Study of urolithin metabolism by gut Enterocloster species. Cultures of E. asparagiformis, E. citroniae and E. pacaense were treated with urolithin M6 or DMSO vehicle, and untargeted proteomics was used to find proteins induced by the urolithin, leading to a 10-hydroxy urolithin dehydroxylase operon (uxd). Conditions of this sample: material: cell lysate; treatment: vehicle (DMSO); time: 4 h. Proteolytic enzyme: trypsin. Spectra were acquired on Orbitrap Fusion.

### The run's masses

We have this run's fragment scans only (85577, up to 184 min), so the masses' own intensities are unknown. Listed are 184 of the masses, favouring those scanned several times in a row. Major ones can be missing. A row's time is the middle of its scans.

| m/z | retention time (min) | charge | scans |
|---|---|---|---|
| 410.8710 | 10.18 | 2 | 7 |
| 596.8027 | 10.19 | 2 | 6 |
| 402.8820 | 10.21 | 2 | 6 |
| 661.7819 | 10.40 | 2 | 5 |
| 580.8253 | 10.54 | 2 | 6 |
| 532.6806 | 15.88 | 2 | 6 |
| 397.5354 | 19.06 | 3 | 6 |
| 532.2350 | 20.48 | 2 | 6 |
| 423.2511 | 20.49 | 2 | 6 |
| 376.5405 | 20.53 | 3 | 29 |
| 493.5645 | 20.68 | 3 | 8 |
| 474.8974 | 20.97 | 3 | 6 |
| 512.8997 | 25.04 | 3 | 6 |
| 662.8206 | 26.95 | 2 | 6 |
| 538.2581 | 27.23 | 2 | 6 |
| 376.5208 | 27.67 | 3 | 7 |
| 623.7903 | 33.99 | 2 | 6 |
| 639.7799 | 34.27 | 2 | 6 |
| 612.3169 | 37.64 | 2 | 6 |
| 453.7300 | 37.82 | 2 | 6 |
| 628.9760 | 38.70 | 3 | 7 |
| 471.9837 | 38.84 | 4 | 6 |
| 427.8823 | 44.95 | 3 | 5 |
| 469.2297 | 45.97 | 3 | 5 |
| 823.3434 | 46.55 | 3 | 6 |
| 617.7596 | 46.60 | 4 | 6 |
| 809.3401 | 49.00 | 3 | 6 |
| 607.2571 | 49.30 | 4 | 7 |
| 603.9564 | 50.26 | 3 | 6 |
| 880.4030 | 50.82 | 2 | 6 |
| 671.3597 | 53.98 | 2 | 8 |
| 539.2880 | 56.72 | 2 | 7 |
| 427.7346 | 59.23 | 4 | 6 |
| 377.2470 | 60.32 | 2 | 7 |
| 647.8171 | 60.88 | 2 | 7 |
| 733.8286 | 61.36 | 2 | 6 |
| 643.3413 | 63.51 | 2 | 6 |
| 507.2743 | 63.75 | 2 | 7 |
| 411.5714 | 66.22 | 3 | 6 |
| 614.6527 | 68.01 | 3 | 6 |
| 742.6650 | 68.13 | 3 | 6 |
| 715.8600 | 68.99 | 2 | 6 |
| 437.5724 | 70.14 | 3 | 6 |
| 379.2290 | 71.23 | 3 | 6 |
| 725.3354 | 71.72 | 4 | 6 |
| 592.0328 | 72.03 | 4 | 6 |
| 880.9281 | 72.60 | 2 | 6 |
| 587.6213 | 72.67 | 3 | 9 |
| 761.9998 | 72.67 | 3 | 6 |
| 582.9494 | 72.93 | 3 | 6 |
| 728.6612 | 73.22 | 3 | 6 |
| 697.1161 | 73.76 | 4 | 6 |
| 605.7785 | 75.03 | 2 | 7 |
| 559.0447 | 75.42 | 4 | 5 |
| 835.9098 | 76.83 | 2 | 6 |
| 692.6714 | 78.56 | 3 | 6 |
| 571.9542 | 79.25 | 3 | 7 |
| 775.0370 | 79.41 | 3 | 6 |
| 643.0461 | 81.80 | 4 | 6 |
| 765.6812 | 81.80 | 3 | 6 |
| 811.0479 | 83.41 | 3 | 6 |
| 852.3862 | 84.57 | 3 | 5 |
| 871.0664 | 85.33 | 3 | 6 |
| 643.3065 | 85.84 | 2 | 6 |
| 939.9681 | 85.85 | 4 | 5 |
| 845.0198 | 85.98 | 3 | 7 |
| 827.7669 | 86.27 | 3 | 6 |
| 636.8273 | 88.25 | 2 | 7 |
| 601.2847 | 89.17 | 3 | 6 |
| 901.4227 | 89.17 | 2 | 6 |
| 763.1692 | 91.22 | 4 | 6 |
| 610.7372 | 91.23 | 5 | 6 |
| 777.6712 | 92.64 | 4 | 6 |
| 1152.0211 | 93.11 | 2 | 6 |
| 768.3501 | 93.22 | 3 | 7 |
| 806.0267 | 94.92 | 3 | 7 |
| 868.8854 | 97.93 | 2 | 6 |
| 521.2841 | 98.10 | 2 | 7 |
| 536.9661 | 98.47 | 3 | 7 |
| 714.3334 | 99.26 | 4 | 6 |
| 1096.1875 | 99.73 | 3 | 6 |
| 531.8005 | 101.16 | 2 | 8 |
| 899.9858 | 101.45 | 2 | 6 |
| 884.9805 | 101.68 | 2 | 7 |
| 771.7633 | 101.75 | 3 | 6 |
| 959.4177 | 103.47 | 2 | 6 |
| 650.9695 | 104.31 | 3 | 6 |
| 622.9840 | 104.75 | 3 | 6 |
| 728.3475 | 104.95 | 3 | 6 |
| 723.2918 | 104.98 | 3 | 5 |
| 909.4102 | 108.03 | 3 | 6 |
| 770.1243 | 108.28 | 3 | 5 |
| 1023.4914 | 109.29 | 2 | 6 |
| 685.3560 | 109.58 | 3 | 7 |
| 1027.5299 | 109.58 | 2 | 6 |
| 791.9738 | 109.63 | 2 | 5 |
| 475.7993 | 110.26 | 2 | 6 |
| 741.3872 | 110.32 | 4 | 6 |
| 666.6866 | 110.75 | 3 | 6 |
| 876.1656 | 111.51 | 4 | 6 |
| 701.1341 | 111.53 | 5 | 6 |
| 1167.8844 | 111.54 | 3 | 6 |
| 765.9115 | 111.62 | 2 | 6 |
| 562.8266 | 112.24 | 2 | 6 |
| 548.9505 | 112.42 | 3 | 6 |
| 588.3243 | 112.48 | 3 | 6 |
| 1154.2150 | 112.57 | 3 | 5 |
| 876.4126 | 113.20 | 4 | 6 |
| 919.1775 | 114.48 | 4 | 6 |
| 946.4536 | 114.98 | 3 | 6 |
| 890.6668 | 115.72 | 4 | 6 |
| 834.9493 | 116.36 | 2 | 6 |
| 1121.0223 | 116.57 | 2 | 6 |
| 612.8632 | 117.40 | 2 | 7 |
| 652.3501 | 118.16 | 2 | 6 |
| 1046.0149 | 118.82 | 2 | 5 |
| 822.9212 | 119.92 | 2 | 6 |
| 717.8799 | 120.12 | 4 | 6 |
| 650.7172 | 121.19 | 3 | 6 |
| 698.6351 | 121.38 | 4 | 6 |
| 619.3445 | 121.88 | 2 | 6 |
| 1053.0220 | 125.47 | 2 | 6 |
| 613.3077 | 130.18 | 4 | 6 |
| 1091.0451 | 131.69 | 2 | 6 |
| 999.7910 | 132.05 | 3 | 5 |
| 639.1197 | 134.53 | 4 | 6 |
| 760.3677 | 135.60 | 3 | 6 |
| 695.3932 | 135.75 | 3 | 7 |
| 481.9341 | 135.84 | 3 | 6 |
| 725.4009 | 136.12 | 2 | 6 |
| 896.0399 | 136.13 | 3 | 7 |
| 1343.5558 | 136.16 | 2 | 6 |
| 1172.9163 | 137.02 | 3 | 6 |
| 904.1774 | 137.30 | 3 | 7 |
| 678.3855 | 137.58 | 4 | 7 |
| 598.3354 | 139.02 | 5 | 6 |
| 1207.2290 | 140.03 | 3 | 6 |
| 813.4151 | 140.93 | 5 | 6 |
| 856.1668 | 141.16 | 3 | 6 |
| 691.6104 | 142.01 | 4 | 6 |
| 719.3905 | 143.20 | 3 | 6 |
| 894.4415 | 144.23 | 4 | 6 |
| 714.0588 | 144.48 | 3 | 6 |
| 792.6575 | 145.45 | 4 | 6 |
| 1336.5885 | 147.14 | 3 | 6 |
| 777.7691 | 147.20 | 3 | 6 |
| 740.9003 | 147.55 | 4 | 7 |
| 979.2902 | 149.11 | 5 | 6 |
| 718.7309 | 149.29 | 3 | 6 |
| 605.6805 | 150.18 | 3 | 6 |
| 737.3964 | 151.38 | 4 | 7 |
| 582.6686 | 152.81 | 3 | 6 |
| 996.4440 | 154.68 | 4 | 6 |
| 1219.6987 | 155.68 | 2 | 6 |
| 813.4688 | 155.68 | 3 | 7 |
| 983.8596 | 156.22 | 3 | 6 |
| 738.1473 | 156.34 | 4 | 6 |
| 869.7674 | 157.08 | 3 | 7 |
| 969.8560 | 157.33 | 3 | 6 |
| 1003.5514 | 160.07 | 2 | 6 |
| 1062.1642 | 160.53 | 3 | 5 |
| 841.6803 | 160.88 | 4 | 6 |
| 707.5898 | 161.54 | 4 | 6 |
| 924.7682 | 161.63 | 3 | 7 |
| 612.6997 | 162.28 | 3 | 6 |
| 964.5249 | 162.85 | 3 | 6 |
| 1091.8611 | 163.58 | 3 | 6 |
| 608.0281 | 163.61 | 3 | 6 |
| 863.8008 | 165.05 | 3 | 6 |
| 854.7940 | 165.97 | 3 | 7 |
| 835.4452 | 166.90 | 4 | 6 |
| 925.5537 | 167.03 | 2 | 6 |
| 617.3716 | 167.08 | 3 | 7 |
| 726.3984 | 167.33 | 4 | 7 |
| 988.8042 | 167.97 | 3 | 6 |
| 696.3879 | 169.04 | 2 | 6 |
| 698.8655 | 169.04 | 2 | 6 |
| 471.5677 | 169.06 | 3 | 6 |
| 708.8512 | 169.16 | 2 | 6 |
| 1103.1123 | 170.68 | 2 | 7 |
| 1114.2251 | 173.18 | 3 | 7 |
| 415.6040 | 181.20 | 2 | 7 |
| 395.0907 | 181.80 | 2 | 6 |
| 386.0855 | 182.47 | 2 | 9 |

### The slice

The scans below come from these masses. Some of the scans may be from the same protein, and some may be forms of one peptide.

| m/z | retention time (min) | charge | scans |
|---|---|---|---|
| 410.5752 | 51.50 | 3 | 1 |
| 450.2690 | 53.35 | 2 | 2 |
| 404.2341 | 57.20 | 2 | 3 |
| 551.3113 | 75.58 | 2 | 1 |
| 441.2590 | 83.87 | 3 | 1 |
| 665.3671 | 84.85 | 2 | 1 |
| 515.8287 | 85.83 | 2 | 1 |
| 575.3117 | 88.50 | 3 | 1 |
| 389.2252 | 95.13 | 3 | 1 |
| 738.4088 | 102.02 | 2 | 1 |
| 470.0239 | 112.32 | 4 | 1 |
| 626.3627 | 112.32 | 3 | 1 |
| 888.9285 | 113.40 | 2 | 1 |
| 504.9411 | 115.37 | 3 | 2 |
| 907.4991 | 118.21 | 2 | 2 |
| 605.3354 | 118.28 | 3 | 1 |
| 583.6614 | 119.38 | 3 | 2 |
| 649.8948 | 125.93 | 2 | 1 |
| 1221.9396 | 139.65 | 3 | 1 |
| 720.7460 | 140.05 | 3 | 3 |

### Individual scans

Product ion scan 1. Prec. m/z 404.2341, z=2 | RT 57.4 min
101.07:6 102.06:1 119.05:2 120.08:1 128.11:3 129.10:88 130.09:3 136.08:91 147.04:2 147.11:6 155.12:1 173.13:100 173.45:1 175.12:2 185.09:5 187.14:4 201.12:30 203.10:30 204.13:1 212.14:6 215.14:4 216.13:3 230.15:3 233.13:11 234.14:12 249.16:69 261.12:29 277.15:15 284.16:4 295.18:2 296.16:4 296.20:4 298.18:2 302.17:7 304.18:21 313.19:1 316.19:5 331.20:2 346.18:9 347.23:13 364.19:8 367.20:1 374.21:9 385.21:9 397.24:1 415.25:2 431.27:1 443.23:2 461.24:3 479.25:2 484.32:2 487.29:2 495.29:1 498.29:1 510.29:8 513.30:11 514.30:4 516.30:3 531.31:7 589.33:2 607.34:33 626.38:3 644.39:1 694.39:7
Best candidate: TVPYISK
Reliability: 95%
Next best: nothing close
Peaks accounted for: {"y1": 147.11, "y2": 234.14, "y3": 347.23, "y4": 510.29, "y5": 607.34, "y5++": 304.18, "b2": 201.12, "b3": 298.18, "b4": 461.24, "y1-H2O": 129.10, "y1-NH3": 130.09, "y2-H2O": 216.13, "y5-H2O": 589.33, "b4-H2O": 443.23, "a2": 173.13, "PY-CO internal": 233.13, "YI-CO internal": 249.16, "PY internal": 261.12, "YI internal": 277.15, "YIS-H2O internal": 346.18, "YIS internal": 364.19, "PYI internal": 374.21, "Imm-Y": 136.08}

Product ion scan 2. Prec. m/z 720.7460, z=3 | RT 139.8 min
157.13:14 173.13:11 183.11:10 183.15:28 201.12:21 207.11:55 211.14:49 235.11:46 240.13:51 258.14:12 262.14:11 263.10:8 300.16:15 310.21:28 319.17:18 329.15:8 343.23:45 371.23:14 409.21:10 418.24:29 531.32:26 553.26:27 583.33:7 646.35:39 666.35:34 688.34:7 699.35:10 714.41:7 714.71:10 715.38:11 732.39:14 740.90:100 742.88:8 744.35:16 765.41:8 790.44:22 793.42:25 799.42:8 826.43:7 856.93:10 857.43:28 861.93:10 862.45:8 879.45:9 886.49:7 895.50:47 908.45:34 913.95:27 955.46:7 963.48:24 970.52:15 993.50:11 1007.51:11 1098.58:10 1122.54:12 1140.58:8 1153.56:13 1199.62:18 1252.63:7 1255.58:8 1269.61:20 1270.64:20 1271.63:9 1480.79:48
Best candidate: VTGIPIVPLATQIIC[+58.0055]GHTIR
Reliability: 90%
Next best: nothing close
Peaks accounted for: {"y5": 583.33, "y6": 744.35, "y7": 857.43, "y8": 970.52, "y10": 1199.62, "y13": 1480.79, "y13++": 740.90, "y14++": 790.44, "y16++": 895.50, "b2": 201.12, "b3": 258.14, "b4": 371.23, "b17++": 886.49, "y13-NH3++": 732.39, "b2-H2O": 183.11, "b3-H2O": 240.13, "a2": 173.13, "a4": 343.23, "PIV internal": 310.21}
Likely also present: SFVNDLSKFDVDFDLVSGR (3+), giving b2 235.11, y3 319.17, y4 418.24, y5 531.32, y6 646.35, y7 793.42, y8 908.45, y9 1007.51, y10 1122.54, b10 1153.56, y11 1269.61

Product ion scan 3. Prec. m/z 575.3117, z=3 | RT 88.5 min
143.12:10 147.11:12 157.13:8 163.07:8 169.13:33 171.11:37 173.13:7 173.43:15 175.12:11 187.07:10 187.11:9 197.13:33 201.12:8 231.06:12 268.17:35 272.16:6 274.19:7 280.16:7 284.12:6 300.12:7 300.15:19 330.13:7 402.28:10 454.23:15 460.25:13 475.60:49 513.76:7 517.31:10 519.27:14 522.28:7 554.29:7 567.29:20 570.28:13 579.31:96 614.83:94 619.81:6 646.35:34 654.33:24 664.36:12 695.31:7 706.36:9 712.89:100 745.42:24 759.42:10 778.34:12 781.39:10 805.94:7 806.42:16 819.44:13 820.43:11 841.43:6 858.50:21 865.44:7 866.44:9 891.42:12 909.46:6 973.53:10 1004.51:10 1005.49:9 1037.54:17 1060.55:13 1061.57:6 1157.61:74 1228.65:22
Best candidate: IGEPVAPSDIVEDVKR
Reliability: 99%
Next best: nothing close
Peaks accounted for: {"y1": 175.12, "y3": 402.28, "y4": 517.31, "y5": 646.35, "y6": 745.42, "y7": 858.50, "y8": 973.53, "y9": 1060.55, "y10": 1157.61, "y10++": 579.31, "y11": 1228.65, "y11++": 614.83, "y13++": 712.89, "y13+++": 475.60, "b2": 171.11, "b3": 300.15, "b7": 664.36, "a2": 143.12, "a3": 272.16, "PV-CO internal": 169.13, "GE internal": 187.07, "PV internal": 197.13, "PVA internal": 268.17, "GEP internal": 284.12, "PSD internal": 300.12}

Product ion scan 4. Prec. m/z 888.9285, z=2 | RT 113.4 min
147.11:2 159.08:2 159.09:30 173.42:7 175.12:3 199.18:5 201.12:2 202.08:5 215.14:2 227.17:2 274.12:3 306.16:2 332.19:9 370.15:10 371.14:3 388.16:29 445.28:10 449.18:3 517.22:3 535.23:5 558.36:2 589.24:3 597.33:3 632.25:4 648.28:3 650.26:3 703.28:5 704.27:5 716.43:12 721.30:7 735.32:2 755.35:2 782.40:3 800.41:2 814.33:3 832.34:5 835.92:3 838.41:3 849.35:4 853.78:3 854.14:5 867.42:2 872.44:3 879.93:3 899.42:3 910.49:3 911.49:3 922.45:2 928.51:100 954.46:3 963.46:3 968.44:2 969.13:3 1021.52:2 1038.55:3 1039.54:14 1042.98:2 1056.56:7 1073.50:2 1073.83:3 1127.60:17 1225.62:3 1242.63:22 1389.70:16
Best candidate: NSWFDAQPDGTILGQK
Reliability: 99%
Next best: nothing close
Peaks accounted for: {"y1": 147.11, "y3": 332.19, "y4": 445.28, "y5": 558.36, "y7": 716.43, "y9": 928.51, "y10": 1056.56, "y11": 1127.60, "y12": 1242.63, "y13": 1389.70, "b2": 202.08, "b3": 388.16, "b4": 535.23, "b5": 650.26, "b6": 721.30, "b7": 849.35, "y9-H2O": 910.49, "y9-NH3": 911.49, "y10-H2O": 1038.55, "y10-NH3": 1039.54, "y12-NH3": 1225.62, "b3-H2O": 370.15, "b3-NH3": 371.14, "b4-H2O": 517.22, "b5-H2O": 632.25, "b6-H2O": 703.28, "b6-NH3": 704.27, "b7-NH3": 832.34, "prec-H2O++": 879.93, "GT internal": 159.08, "IL-CO internal": 199.18, "TI internal": 215.14, "IL internal": 227.17, "SW internal": 274.12, "WFD internal": 449.18, "PDGTIL internal": 597.33, "Imm-W": 159.09}

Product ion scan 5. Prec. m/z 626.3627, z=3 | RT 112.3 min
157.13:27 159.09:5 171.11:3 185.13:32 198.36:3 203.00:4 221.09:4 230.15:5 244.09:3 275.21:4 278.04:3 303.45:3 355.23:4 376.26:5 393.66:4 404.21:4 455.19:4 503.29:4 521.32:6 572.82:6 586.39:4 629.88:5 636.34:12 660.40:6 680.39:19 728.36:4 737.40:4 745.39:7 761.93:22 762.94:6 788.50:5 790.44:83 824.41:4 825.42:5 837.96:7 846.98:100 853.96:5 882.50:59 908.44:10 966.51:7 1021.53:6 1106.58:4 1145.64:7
Best candidate: IALGYTLDEIKNAVTKK
Reliability: 99%
Next best: nothing close
Peaks accounted for: {"y2": 275.21, "y3": 376.26, "y6": 660.40, "y7": 788.50, "y10": 1145.64, "y11++": 629.88, "y12++": 680.39, "y13++": 761.93, "y14++": 790.44, "y15++": 846.98, "y16++": 882.50, "b2": 185.13, "b4": 355.23, "y15-H2O++": 837.96, "a2": 157.13, "LG internal": 171.11, "TK internal": 230.15}

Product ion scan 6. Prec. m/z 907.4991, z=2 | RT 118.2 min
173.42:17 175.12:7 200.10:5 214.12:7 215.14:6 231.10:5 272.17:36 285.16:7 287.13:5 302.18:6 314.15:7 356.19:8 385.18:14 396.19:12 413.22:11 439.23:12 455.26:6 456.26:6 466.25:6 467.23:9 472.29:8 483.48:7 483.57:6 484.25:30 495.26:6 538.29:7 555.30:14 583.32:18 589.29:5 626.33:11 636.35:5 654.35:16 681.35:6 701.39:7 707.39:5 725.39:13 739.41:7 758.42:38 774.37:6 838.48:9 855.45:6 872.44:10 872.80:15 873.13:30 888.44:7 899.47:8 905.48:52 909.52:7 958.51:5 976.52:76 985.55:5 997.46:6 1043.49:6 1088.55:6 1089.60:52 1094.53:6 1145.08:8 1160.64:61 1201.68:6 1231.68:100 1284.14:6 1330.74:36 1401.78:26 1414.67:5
Best candidate: VGGAQAVAALAFGTQSIPR
Reliability: 99%
Next best: nothing close
Peaks accounted for: {"y1": 175.12, "y2": 272.17, "y4": 472.29, "y6": 701.39, "y7": 758.42, "y8": 905.48, "y9": 976.52, "y10": 1089.60, "y11": 1160.64, "y12": 1231.68, "y13": 1330.74, "y14": 1401.78, "b3": 214.12, "b4": 285.16, "b5": 413.22, "b6": 484.25, "b7": 583.32, "b8": 654.35, "b9": 725.39, "b10": 838.48, "b11": 909.52, "y4-NH3": 455.26, "y9-H2O": 958.51, "b5-NH3": 396.19, "b6-NH3": 467.23, "b9-H2O": 707.39, "AQ internal": 200.10, "GTQ internal": 287.13, "GGAQ internal": 314.15}

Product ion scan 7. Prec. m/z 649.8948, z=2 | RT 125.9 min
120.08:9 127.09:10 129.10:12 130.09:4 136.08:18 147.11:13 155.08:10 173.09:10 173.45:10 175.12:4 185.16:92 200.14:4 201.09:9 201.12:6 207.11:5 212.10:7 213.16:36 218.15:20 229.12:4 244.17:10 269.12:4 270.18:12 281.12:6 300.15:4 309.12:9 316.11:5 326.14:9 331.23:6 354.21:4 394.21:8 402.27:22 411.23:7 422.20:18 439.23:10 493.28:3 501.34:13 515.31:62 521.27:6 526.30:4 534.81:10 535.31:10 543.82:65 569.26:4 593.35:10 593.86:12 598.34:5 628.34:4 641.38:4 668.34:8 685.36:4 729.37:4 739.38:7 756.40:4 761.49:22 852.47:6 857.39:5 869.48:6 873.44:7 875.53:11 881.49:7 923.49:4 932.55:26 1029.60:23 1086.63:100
Best candidate: IVGPGNIFVALAK
Reliability: 98%
Next best: nothing close
Peaks accounted for: {"y1": 147.11, "y2": 218.15, "y3": 331.23, "y4": 402.27, "y5": 501.34, "y7": 761.49, "y8": 875.53, "y9": 932.55, "y10": 1029.60, "y10++": 515.31, "y11": 1086.63, "y11++": 543.82, "y12++": 593.35, "b2": 213.16, "b3": 270.18, "y1-H2O": 129.10, "y1-NH3": 130.09, "y2-H2O": 200.14, "y2-NH3": 201.12, "y11-NH3++": 535.31, "b6-NH3": 521.27, "a2": 185.16, "prec-NH3++": 641.38, "GP-CO internal": 127.09, "GP internal": 155.08, "GPG internal": 212.10, "PGN internal": 269.12, "GPGN internal": 326.14, "PGNIFV internal": 628.34, "Imm-F": 120.08, "y12++ 13C": 593.86}

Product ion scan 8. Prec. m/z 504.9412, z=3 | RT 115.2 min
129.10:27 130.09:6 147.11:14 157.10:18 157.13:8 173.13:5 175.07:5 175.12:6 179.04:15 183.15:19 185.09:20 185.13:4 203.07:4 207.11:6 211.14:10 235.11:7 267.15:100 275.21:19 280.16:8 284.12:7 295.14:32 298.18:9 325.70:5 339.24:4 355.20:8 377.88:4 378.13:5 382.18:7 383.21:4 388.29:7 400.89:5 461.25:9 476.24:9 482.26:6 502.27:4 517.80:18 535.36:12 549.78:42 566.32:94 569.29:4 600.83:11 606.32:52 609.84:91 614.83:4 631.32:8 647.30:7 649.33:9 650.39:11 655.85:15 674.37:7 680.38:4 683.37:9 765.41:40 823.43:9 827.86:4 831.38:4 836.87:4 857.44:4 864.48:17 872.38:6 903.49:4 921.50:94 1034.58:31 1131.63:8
Best candidate: FFSPLGVDDFIKK
Reliability: 99%
Next best: nothing close
Peaks accounted for: {"y1": 147.11, "y2": 275.21, "y3": 388.29, "y4": 535.36, "y5": 650.39, "y5++": 325.70, "y6": 765.41, "y6++": 383.21, "y7": 864.48, "y8": 921.50, "y8++": 461.25, "y9": 1034.58, "y9++": 517.80, "y10": 1131.63, "y10++": 566.32, "y10+++": 377.88, "y11++": 609.84, "y12++": 683.37, "b2": 295.14, "b3": 382.18, "b6": 649.33, "y1-H2O": 129.10, "y1-NH3": 130.09, "y8-H2O": 903.49, "y11-H2O++": 600.83, "y12-H2O++": 674.37, "b6-H2O": 631.32, "a2": 267.15, "GV internal": 157.10, "PL-CO internal": 183.15, "SP internal": 185.09, "FS-CO internal": 207.11, "PL internal": 211.14, "FS internal": 235.11, "SPL-H2O internal": 280.16, "SPL internal": 298.18, "SPLG internal": 355.20, "DDF internal": 378.13, "PLGVD internal": 482.26}

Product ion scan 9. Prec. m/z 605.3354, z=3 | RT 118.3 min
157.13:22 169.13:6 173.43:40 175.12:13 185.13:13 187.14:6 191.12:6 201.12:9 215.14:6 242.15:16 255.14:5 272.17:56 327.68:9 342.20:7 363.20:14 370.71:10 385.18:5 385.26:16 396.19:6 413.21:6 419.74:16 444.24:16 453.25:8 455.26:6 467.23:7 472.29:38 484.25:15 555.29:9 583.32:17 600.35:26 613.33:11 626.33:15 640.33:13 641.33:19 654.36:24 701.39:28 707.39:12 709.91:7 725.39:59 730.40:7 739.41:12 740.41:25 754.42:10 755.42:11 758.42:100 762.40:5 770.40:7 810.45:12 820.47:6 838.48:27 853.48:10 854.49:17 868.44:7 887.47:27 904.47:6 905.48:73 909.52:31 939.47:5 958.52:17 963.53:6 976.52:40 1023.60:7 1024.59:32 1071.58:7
Same neutral mass as scan 6, in a different charge state and at about the same time. Shared peaks include scan 6's b11, y1, y2, y4, y6, y7, y8 and y9.
Best candidate: VGGAQAVAALAFGTQSIPR
Reliability: 99%
Next best: nothing close
Peaks accounted for: {"y1": 175.12, "y2": 272.17, "y3": 385.26, "y4": 472.29, "y5": 600.35, "y6": 701.39, "y7": 758.42, "y8": 905.48, "y8++": 453.25, "y9": 976.52, "b5": 413.21, "b6": 484.25, "b7": 583.32, "b8": 654.36, "b9": 725.39, "b10": 838.48, "b11": 909.52, "y2-NH3": 255.14, "y4-NH3": 455.26, "y6-H2O++": 342.20, "y7-H2O": 740.41, "y7-H2O++": 370.71, "y8-H2O": 887.47, "y8-H2O++": 444.24, "y9-H2O": 958.52, "b5-NH3": 396.19, "b6-NH3": 467.23, "b9-H2O": 707.39, "b10-H2O": 820.47, "AL-CO internal": 157.13, "AL internal": 185.13, "SI internal": 201.12, "AVA internal": 242.15}

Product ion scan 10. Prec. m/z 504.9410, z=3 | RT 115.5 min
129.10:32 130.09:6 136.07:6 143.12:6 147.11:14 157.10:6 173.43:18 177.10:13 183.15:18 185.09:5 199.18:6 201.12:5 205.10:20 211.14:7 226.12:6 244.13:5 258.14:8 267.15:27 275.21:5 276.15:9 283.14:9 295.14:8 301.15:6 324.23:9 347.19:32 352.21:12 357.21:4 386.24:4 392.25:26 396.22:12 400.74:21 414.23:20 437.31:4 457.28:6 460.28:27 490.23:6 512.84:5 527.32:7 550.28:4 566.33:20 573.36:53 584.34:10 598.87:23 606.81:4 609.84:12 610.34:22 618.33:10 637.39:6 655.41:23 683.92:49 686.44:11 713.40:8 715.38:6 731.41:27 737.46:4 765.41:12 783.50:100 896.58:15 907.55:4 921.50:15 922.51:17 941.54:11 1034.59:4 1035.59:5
The same precursor as scan 8 and at about the same time. The peaks in common include that scan's b2, y1, y2, y6, y8, y9, y10++ and y11++.
Best candidate: FFSPLGVDDFIKK
Reliability: 90%
Next best: nothing close
Peaks accounted for: {"y1": 147.11, "y2": 275.21, "y6": 765.41, "y8": 921.50, "y9": 1034.59, "y10++": 566.33, "y11++": 609.84, "b2": 295.14, "y1-H2O": 129.10, "y1-NH3": 130.09, "a2": 267.15, "y8 13C": 922.51, "y9 13C": 1035.59}
Likely also present: FGIGDKLPILIAEK (3+), giving b2 205.10, y2 276.15, y3 347.19, y4 460.28, b5 490.23, y5 573.36, b6 618.33, y6 686.44, b7 731.41, y7 783.50, y8 896.58, b9 941.54

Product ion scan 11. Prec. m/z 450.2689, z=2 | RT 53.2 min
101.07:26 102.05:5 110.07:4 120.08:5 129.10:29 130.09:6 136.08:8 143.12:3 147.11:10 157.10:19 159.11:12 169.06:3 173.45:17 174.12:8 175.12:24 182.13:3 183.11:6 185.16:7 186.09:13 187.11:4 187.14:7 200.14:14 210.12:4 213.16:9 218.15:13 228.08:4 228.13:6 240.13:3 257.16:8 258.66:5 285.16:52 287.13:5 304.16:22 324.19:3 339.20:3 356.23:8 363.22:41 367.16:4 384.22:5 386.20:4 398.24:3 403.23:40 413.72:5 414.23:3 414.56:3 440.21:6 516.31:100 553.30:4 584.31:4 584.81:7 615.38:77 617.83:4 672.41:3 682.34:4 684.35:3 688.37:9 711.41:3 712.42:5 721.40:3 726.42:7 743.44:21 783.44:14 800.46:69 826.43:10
Best candidate: VGQVLVER
Reliability: 99%
Next best: nothing close
Peaks accounted for: {"y1": 175.12, "y2": 304.16, "y3": 403.23, "y4": 516.31, "y4++": 258.66, "y5": 615.38, "y6": 743.44, "y7": 800.46, "b2": 157.10, "b3": 285.16, "b4": 384.22, "y2-NH3": 287.13, "y3-NH3": 386.20, "y6-NH3": 726.42, "y6-H2O++": 363.22, "y7-NH3": 783.44, "a2": 129.10, "a3": 257.16, "a4": 356.23, "VL-CO internal": 185.16, "GQ internal": 186.09, "QV-CO internal": 200.14, "VL internal": 213.16, "QV internal": 228.13, "GQVL internal": 398.24, "Imm-Q": 101.07, "Imm-E": 102.05}

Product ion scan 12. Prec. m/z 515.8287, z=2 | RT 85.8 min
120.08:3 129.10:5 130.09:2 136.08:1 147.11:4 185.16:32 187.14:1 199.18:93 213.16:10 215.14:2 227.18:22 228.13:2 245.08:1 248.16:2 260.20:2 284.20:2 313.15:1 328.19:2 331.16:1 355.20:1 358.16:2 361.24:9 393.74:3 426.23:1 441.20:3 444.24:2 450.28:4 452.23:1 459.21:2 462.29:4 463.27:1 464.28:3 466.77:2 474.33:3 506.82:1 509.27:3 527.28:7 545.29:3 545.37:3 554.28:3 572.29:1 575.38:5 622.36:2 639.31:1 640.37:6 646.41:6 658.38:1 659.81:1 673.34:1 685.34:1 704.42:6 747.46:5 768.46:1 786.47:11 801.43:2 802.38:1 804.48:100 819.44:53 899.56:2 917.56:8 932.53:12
Best candidate: LIGTTALTIK
Reliability: 99%
Next best: nothing close
Peaks accounted for: {"y1": 147.11, "y2": 260.20, "y3": 361.24, "y4": 474.33, "y5": 545.37, "y6": 646.41, "y7": 747.46, "y8": 804.48, "y9": 917.56, "b2": 227.18, "b3": 284.20, "y1-H2O": 129.10, "y1-NH3": 130.09, "y8-H2O": 786.47, "y8-H2O++": 393.74, "y9-H2O": 899.56, "y9-H2O++": 450.28, "a2": 199.18, "prec-H2O++": 506.82, "LT-CO internal": 187.14, "LT internal": 215.14, "GTTA internal": 331.16}
Likely also present: VLDELTLTK (2+), giving b2 213.16, y2 248.16, b3 328.19, y4 462.29, y5 575.38, y6 704.42, y7 819.44, y8 932.53

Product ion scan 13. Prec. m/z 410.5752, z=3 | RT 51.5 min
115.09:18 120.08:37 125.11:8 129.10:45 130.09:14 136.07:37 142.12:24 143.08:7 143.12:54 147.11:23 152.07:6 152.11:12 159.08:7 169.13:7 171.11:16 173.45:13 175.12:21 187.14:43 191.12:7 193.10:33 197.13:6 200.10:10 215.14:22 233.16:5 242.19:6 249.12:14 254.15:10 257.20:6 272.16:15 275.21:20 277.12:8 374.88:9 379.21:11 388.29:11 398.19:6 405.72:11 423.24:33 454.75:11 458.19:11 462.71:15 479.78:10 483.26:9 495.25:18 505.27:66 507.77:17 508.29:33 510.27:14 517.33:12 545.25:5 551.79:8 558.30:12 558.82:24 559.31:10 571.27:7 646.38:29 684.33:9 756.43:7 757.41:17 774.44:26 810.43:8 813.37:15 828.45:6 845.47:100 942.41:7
Best candidate: LTGIAQEEIKK
Reliability: 99%
Next best: nothing close
Peaks accounted for: {"y1": 147.11, "y2": 275.21, "y3": 388.29, "y4": 517.33, "y5": 646.38, "y6": 774.44, "y7": 845.47, "y7++": 423.24, "y8++": 479.78, "y9++": 508.29, "y10++": 558.82, "b2": 215.14, "b3": 272.16, "y1-H2O": 129.10, "y1-NH3": 130.09, "y2-H2O": 257.20, "y6-H2O": 756.43, "y6-NH3": 757.41, "y6-NH3++": 379.21, "y7-NH3": 828.45, "b2-H2O": 197.13, "b3-H2O": 254.15, "a2": 187.14, "GI-CO internal": 143.12, "TG internal": 159.08, "GI internal": 171.11, "AQ internal": 200.10, "IK internal": 242.19, "AQEE internal": 458.19}

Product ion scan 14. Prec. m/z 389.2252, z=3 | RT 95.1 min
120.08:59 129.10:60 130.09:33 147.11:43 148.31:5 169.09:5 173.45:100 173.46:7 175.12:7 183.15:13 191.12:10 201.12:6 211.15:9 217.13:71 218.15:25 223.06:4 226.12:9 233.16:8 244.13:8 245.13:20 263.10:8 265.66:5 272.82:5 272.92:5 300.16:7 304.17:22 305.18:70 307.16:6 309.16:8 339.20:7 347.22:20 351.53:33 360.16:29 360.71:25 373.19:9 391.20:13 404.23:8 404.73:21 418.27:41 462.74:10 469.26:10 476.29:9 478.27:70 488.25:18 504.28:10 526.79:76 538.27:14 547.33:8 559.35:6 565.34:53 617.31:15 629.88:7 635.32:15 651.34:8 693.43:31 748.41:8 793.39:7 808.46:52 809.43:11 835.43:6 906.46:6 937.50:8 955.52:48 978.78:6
Best candidate: LPFDKFISAK
Reliability: 99%
Next best: nothing close
Peaks accounted for: {"y1": 147.11, "y2": 218.15, "y3": 305.18, "y4": 418.27, "y5": 565.34, "y6": 693.43, "y6++": 347.22, "y7": 808.46, "y7++": 404.73, "y8": 955.52, "y8++": 478.27, "y9++": 526.79, "y9+++": 351.53, "b2": 211.15, "b6": 748.41, "y1-H2O": 129.10, "y1-NH3": 130.09, "y2-NH3": 201.12, "y5-H2O": 547.33, "y8-H2O++": 469.26, "a2": 183.15, "PF-CO internal": 217.13, "DK internal": 244.13, "PF internal": 245.13, "PFD internal": 360.16, "FDK internal": 391.20, "KFIS internal": 476.29, "PFDK internal": 488.25, "DKFI internal": 504.28, "FDKF internal": 538.27, "PFDKF internal": 635.32, "Imm-F": 120.08}

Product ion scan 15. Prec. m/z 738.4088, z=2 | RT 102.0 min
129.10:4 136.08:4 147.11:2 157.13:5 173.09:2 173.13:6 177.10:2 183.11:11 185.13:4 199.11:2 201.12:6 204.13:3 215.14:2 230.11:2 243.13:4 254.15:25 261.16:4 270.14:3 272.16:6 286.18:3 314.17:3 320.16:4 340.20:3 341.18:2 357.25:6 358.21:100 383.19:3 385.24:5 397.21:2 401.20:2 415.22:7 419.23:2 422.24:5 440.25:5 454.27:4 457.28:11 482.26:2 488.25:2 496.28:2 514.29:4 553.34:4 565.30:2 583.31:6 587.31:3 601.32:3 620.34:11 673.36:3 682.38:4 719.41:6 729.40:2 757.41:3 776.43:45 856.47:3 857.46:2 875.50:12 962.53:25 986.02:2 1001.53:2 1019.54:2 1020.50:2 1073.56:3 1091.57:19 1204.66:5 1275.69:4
Best candidate: VTALESVGVYVPGGK
Reliability: 99%
Next best: nothing close
Peaks accounted for: {"y1": 147.11, "y2": 204.13, "y3": 261.16, "y4": 358.21, "y5": 457.28, "y6": 620.34, "y7": 719.41, "y8": 776.43, "y9": 875.50, "y10": 962.53, "y11": 1091.57, "y12": 1204.66, "y13": 1275.69, "b2": 201.12, "b3": 272.16, "b4": 385.24, "b5": 514.29, "b6": 601.32, "b8": 757.41, "b9": 856.47, "b10": 1019.54, "y1-H2O": 129.10, "y4-H2O": 340.20, "y4-NH3": 341.18, "y5-NH3": 440.25, "y11-H2O": 1073.56, "b2-H2O": 183.11, "b3-H2O": 254.15, "b5-H2O": 496.28, "b6-H2O": 583.31, "b7-H2O": 682.38, "b10-H2O": 1001.53, "a2": 173.13, "a4": 357.25, "prec-H2O++": 729.40, "AL-CO internal": 157.13, "TA internal": 173.09, "AL internal": 185.13, "LE-CO internal": 215.14, "LE internal": 243.13, "TAL internal": 286.18, "ALE internal": 314.17, "GVY internal": 320.16, "ALES internal": 401.20, "TALE internal": 415.22, "VGVY internal": 419.23, "Imm-Y": 136.08}

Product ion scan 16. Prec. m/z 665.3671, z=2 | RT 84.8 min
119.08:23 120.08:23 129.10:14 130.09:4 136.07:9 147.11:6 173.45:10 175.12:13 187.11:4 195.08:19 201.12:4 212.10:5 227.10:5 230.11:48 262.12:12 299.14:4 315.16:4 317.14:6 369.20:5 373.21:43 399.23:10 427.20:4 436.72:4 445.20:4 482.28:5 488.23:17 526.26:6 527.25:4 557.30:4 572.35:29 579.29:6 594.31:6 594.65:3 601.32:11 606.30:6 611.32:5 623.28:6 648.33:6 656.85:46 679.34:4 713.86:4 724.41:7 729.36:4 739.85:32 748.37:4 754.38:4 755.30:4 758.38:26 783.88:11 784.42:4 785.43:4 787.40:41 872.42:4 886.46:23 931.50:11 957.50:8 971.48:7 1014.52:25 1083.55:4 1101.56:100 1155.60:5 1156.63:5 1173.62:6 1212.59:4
Best candidate: RIEFPDNVIAR
Reliability: 99%
Next best: nothing close
Peaks accounted for: {"y1": 175.12, "y5": 572.35, "y7": 784.42, "y8": 931.50, "y10": 1173.62, "b3": 399.23, "b6": 758.38, "b7": 872.42, "b7++": 436.72, "b8": 971.48, "b10": 1155.60, "prec-NH3++": 656.85, "Imm-F": 120.08}
Likely also present: TQSGAVWLDPEK (2+), giving y1 147.11, b2 230.11, b3 317.14, y3 373.21, b5 445.20, y4 488.23, y5 601.32, y6 787.40, y7 886.46, y8 957.50, y9 1014.52, y10 1101.56

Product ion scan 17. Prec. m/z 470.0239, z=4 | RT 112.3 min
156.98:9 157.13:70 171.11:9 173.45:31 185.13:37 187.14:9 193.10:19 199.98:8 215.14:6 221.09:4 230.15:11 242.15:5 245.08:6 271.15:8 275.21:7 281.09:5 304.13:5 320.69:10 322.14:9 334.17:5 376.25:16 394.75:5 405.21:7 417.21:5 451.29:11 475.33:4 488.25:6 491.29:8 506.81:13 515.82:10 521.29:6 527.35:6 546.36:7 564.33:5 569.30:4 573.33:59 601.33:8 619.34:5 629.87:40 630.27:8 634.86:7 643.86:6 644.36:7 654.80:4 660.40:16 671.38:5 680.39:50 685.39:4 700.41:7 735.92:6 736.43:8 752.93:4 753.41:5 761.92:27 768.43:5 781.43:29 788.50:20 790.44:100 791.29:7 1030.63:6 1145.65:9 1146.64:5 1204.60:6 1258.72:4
Same neutral mass as scan 5, in a different charge state and at about the same time. The peaks in common include that scan's y3, y6, y7, y10, y11++, y12++, y13++ and y14++.
Best candidate: IALGYTLDEIKNAVTKK
Reliability: 99%
Next best: nothing close
Peaks accounted for: {"y2": 275.21, "y3": 376.25, "y4": 475.33, "y5": 546.36, "y6": 660.40, "y7": 788.50, "y7++": 394.75, "y8++": 451.29, "y9": 1030.63, "y9++": 515.82, "y10": 1145.65, "y10++": 573.33, "y11": 1258.72, "y11++": 629.87, "y12++": 680.39, "y13++": 761.92, "y14++": 790.44, "b2": 185.13, "b6": 619.34, "y9-H2O++": 506.81, "y10-H2O++": 564.33, "y13-H2O++": 752.93, "y13-NH3++": 753.41, "y14-H2O++": 781.43, "b6-H2O": 601.33, "a2": 157.13, "LG internal": 171.11, "TL-CO internal": 187.14, "GY-CO internal": 193.10, "TL internal": 215.14, "GY internal": 221.09, "TK internal": 230.15, "ALG internal": 242.15, "DE internal": 245.08, "GYT-H2O internal": 304.13, "GYT internal": 322.14, "LGY internal": 334.17, "ALGY internal": 405.21}

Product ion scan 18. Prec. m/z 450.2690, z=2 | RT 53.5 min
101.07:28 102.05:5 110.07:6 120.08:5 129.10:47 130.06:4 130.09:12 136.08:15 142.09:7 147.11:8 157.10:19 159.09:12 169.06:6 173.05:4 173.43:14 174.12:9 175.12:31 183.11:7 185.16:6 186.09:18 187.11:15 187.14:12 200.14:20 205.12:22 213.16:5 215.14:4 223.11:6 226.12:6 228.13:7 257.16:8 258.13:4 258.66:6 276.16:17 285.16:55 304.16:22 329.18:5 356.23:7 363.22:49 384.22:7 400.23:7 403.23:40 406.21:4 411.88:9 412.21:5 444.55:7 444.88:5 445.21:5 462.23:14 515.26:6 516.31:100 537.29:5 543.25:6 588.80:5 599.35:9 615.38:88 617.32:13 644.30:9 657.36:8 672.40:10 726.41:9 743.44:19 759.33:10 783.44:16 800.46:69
Same precursor as scan 11 and at about the same time. Recurring here: scan 11's y1, y2, y3, y4, y4++, y5, y6 and y7.
Best candidate: VGQVLVER
Reliability: 99%
Next best: nothing close
Peaks accounted for: {"y1": 175.12, "y2": 304.16, "y3": 403.23, "y4": 516.31, "y4++": 258.66, "y5": 615.38, "y6": 743.44, "y7": 800.46, "b2": 157.10, "b3": 285.16, "b4": 384.22, "y6-NH3": 726.41, "y6-H2O++": 363.22, "y7-NH3": 783.44, "a2": 129.10, "a3": 257.16, "a4": 356.23, "VL-CO internal": 185.16, "GQ internal": 186.09, "QV-CO internal": 200.14, "VL internal": 213.16, "QV internal": 228.13, "Imm-Q": 101.07, "Imm-E": 102.05}

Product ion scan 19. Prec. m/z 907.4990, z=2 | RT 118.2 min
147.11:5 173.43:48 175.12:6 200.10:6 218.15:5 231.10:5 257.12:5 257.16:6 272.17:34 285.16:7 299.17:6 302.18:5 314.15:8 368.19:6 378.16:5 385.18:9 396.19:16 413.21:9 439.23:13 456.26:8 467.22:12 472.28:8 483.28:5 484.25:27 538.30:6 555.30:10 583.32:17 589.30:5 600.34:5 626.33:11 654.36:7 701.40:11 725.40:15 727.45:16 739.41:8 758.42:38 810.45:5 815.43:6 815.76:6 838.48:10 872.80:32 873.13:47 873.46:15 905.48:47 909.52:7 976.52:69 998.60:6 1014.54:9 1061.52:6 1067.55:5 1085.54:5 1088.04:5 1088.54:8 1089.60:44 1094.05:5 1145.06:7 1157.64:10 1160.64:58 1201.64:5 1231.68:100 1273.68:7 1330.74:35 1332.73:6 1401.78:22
The same precursor as scan 6 and at about the same time. The peaks in common include scan 6's y7, y8, y9, y10, y11, y12, y13 and y14.
Best candidate: VGGAQAVAALAFGTQSIPR
Reliability: 99%
Next best: nothing close
Peaks accounted for: {"y1": 175.12, "y2": 272.17, "y4": 472.28, "y5": 600.34, "y6": 701.40, "y7": 758.42, "y8": 905.48, "y9": 976.52, "y10": 1089.60, "y11": 1160.64, "y12": 1231.68, "y13": 1330.74, "y14": 1401.78, "b4": 285.16, "b5": 413.21, "b6": 484.25, "b7": 583.32, "b8": 654.36, "b9": 725.40, "b10": 838.48, "b11": 909.52, "b5-NH3": 396.19, "b6-NH3": 467.22, "a4": 257.16, "AQ internal": 200.10, "GAQ internal": 257.12, "QAV internal": 299.17, "GGAQ internal": 314.15}

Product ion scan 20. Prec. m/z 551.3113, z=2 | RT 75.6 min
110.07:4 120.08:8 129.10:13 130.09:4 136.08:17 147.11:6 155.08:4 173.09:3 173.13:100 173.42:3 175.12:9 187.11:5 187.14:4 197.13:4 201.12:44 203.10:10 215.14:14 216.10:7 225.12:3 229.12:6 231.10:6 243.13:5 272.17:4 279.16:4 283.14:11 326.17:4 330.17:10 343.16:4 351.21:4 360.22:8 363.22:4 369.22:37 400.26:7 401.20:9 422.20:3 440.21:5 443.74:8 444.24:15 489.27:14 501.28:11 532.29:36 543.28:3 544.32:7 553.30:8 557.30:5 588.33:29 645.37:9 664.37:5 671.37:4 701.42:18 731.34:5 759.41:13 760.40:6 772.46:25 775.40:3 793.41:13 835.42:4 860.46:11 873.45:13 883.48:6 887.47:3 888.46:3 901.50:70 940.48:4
Best candidate: TVEAIVENVK
Reliability: 99%
Next best: nothing close
Peaks accounted for: {"y1": 147.11, "y3": 360.22, "y4": 489.27, "y5": 588.33, "y6": 701.42, "y6++": 351.21, "y7": 772.46, "y8": 901.50, "b2": 201.12, "b3": 330.17, "b4": 401.20, "y1-H2O": 129.10, "y1-NH3": 130.09, "y8-H2O": 883.48, "a2": 173.13, "VE internal": 229.12, "VEN internal": 343.16}
Likely also present: ELTNIYPPR (2+), giving y1 175.12, b2 243.13, y2 272.17, y3 369.22, y4 532.29, y5 645.37, y6 759.41, y7 860.46

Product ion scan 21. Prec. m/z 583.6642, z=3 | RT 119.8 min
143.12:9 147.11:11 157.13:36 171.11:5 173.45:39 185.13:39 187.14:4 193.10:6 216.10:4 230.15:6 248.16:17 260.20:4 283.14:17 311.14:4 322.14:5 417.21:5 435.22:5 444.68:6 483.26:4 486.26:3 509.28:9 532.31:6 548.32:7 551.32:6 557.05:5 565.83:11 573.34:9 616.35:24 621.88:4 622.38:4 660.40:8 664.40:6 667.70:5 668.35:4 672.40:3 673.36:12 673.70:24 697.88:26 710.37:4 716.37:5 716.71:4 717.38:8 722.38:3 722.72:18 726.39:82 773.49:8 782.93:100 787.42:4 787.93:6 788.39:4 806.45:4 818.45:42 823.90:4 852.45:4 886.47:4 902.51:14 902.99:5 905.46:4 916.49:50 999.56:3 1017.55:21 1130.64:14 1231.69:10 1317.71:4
Relative to scan 5, this peptide measures about 128.10 Da lighter. The peaks in common include that scan's b2. Moved by the same mass: scan 5's y2 to 147.11 (y1 here), y3 to 248.16 (y2 here), y6 to 532.31 (y5 here), y7 to 660.40 (y6 here), y10 to 1017.55 (y9 here).
Best candidate: IALGYTLDEIKNAVTK
Reliability: 99%
Next best: nothing close
Peaks accounted for: {"y1": 147.11, "y2": 248.16, "y5": 532.31, "y6": 660.40, "y7": 773.49, "y9": 1017.55, "y9++": 509.28, "y10": 1130.64, "y10++": 565.83, "y11": 1231.69, "y11++": 616.35, "y12++": 697.88, "y13++": 726.39, "y14++": 782.93, "y15++": 818.45, "b2": 185.13, "y2-H2O": 230.15, "y13-H2O++": 717.38, "a2": 157.13, "LG-CO internal": 143.12, "LG internal": 171.11, "GYT internal": 322.14, "LGYT internal": 435.22}

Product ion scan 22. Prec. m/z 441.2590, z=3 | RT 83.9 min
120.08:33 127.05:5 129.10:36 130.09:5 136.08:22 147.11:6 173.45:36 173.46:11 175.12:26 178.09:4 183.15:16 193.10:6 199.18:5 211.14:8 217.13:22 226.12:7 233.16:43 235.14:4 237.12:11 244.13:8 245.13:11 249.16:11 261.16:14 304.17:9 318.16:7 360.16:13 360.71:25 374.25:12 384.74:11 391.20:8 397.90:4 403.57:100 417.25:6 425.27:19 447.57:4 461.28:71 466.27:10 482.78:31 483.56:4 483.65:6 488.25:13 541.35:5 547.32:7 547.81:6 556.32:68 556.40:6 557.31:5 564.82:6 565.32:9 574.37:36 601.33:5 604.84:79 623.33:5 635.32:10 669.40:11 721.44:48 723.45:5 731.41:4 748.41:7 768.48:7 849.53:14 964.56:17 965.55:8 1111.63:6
Compared with scan 14, the neutral mass is about 156.10 Da heavier. The peaks in common include scan 14's b2 and b6. Moved by the same mass: scan 14's y2 to 374.25 (y3 here), y3 to 461.28 (y4 here), y4 to 574.37 (y5 here), y5 to 721.44 (y6 here), y6 to 849.53 (y7 here).
Best candidate: LPFDKFISAKR
Reliability: 99%
Next best: nothing close
Peaks accounted for: {"y1": 175.12, "y3": 374.25, "y4": 461.28, "y5": 574.37, "y6": 721.44, "y7": 849.53, "y7++": 425.27, "y8": 964.56, "y8++": 482.78, "y9": 1111.63, "y9++": 556.32, "y10++": 604.84, "y10+++": 403.57, "b2": 211.14, "b5": 601.33, "b6": 748.41, "y9-H2O++": 547.32, "y9-NH3++": 547.81, "b10-H2O++": 565.32, "a2": 183.15, "PF-CO internal": 217.13, "FI-CO internal": 233.16, "DK internal": 244.13, "PF internal": 245.13, "FI internal": 261.16, "PFD internal": 360.16, "FDK internal": 391.20, "PFDK internal": 488.25, "PFDKF internal": 635.32, "Imm-F": 120.08}

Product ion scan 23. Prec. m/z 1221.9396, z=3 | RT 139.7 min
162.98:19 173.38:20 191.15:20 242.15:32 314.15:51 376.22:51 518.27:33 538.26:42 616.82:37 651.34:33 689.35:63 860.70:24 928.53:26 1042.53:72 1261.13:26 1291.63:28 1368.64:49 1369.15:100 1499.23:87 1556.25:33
Best candidate: IQNAGAIFIGEYSSEPLGDYFAGPNHILPTN(+0.98)GTAK
Reliability: 60%
Next best: nothing close
Peaks accounted for: {"y4": 376.22, "y7": 689.35, "y20++": 1042.53, "y26++": 1368.64, "b2": 242.15, "b9": 928.53, "b6-NH3": 538.26, "b7-NH3": 651.34, "QNA internal": 314.15, "y26++ 13C": 1369.15}

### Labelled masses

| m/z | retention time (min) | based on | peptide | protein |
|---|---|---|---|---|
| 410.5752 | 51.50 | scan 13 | LTGIAQEEIKK | carB |
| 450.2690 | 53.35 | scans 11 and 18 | VGQVLVER | carB |
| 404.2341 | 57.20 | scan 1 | TVPYISK | carB |
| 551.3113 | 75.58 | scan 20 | TVEAIVENVK | hisD |
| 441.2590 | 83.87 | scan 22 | LPFDKFISAKR | carB |
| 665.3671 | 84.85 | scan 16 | RIEFPDNVIAR | carB |
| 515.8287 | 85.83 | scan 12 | LIGTTALTIK | carB |
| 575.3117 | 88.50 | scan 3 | IGEPVAPSDIVEDVKR | a variant or close relative of carB |
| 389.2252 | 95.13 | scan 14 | LPFDKFISAK | carB |
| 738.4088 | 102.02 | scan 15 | VTALESVGVYVPGGK | hisD |
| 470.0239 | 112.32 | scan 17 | IALGYTLDEIKNAVTKK | carB |
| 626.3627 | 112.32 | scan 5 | IALGYTLDEIKNAVTKK | carB |
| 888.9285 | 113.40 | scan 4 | NSWFDAQPDGTILGQK | hisD |
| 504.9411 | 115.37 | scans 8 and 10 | FFSPLGVDDFIKK | hisD |
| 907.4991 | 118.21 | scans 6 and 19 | VGGAQAVAALAFGTQSIPR | hisD |
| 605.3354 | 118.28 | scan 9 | VGGAQAVAALAFGTQSIPR | hisD |
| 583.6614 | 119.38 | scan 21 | IALGYTLDEIKNAVTK | carB |
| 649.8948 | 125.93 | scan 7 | IVGPGNIFVALAK | hisD |
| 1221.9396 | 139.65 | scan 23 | IQNAGAIFIGEYSSEPLGDYFAGPNHILPTN(+0.98)GTAK (uncertain) | hisD, if the peptide is right |
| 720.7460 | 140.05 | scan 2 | VTGIPIVPLATQIIC[+58.0055]GHTIR | carB |

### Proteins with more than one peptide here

- Scans 1, 2, 3, 5, 11, 12, 13, 14, 16, 17, 18, 21 and 22: 11 peptides of Carbamoyl phosphate synthase large chain (carB, A0ABV1DB06, Enterocloster hominis) or of its close relatives.
- Scans 4, 6, 7, 8, 9, 10, 15, 19 and 20: 6 peptides of Histidinol dehydrogenase (hisD, A0ABV1DCY5, Enterocloster hominis). These scans cover residues 32-41, 104-134, 187-205, 209-221 and 378-390 of its 430 residues. Scan 23 may belong here too.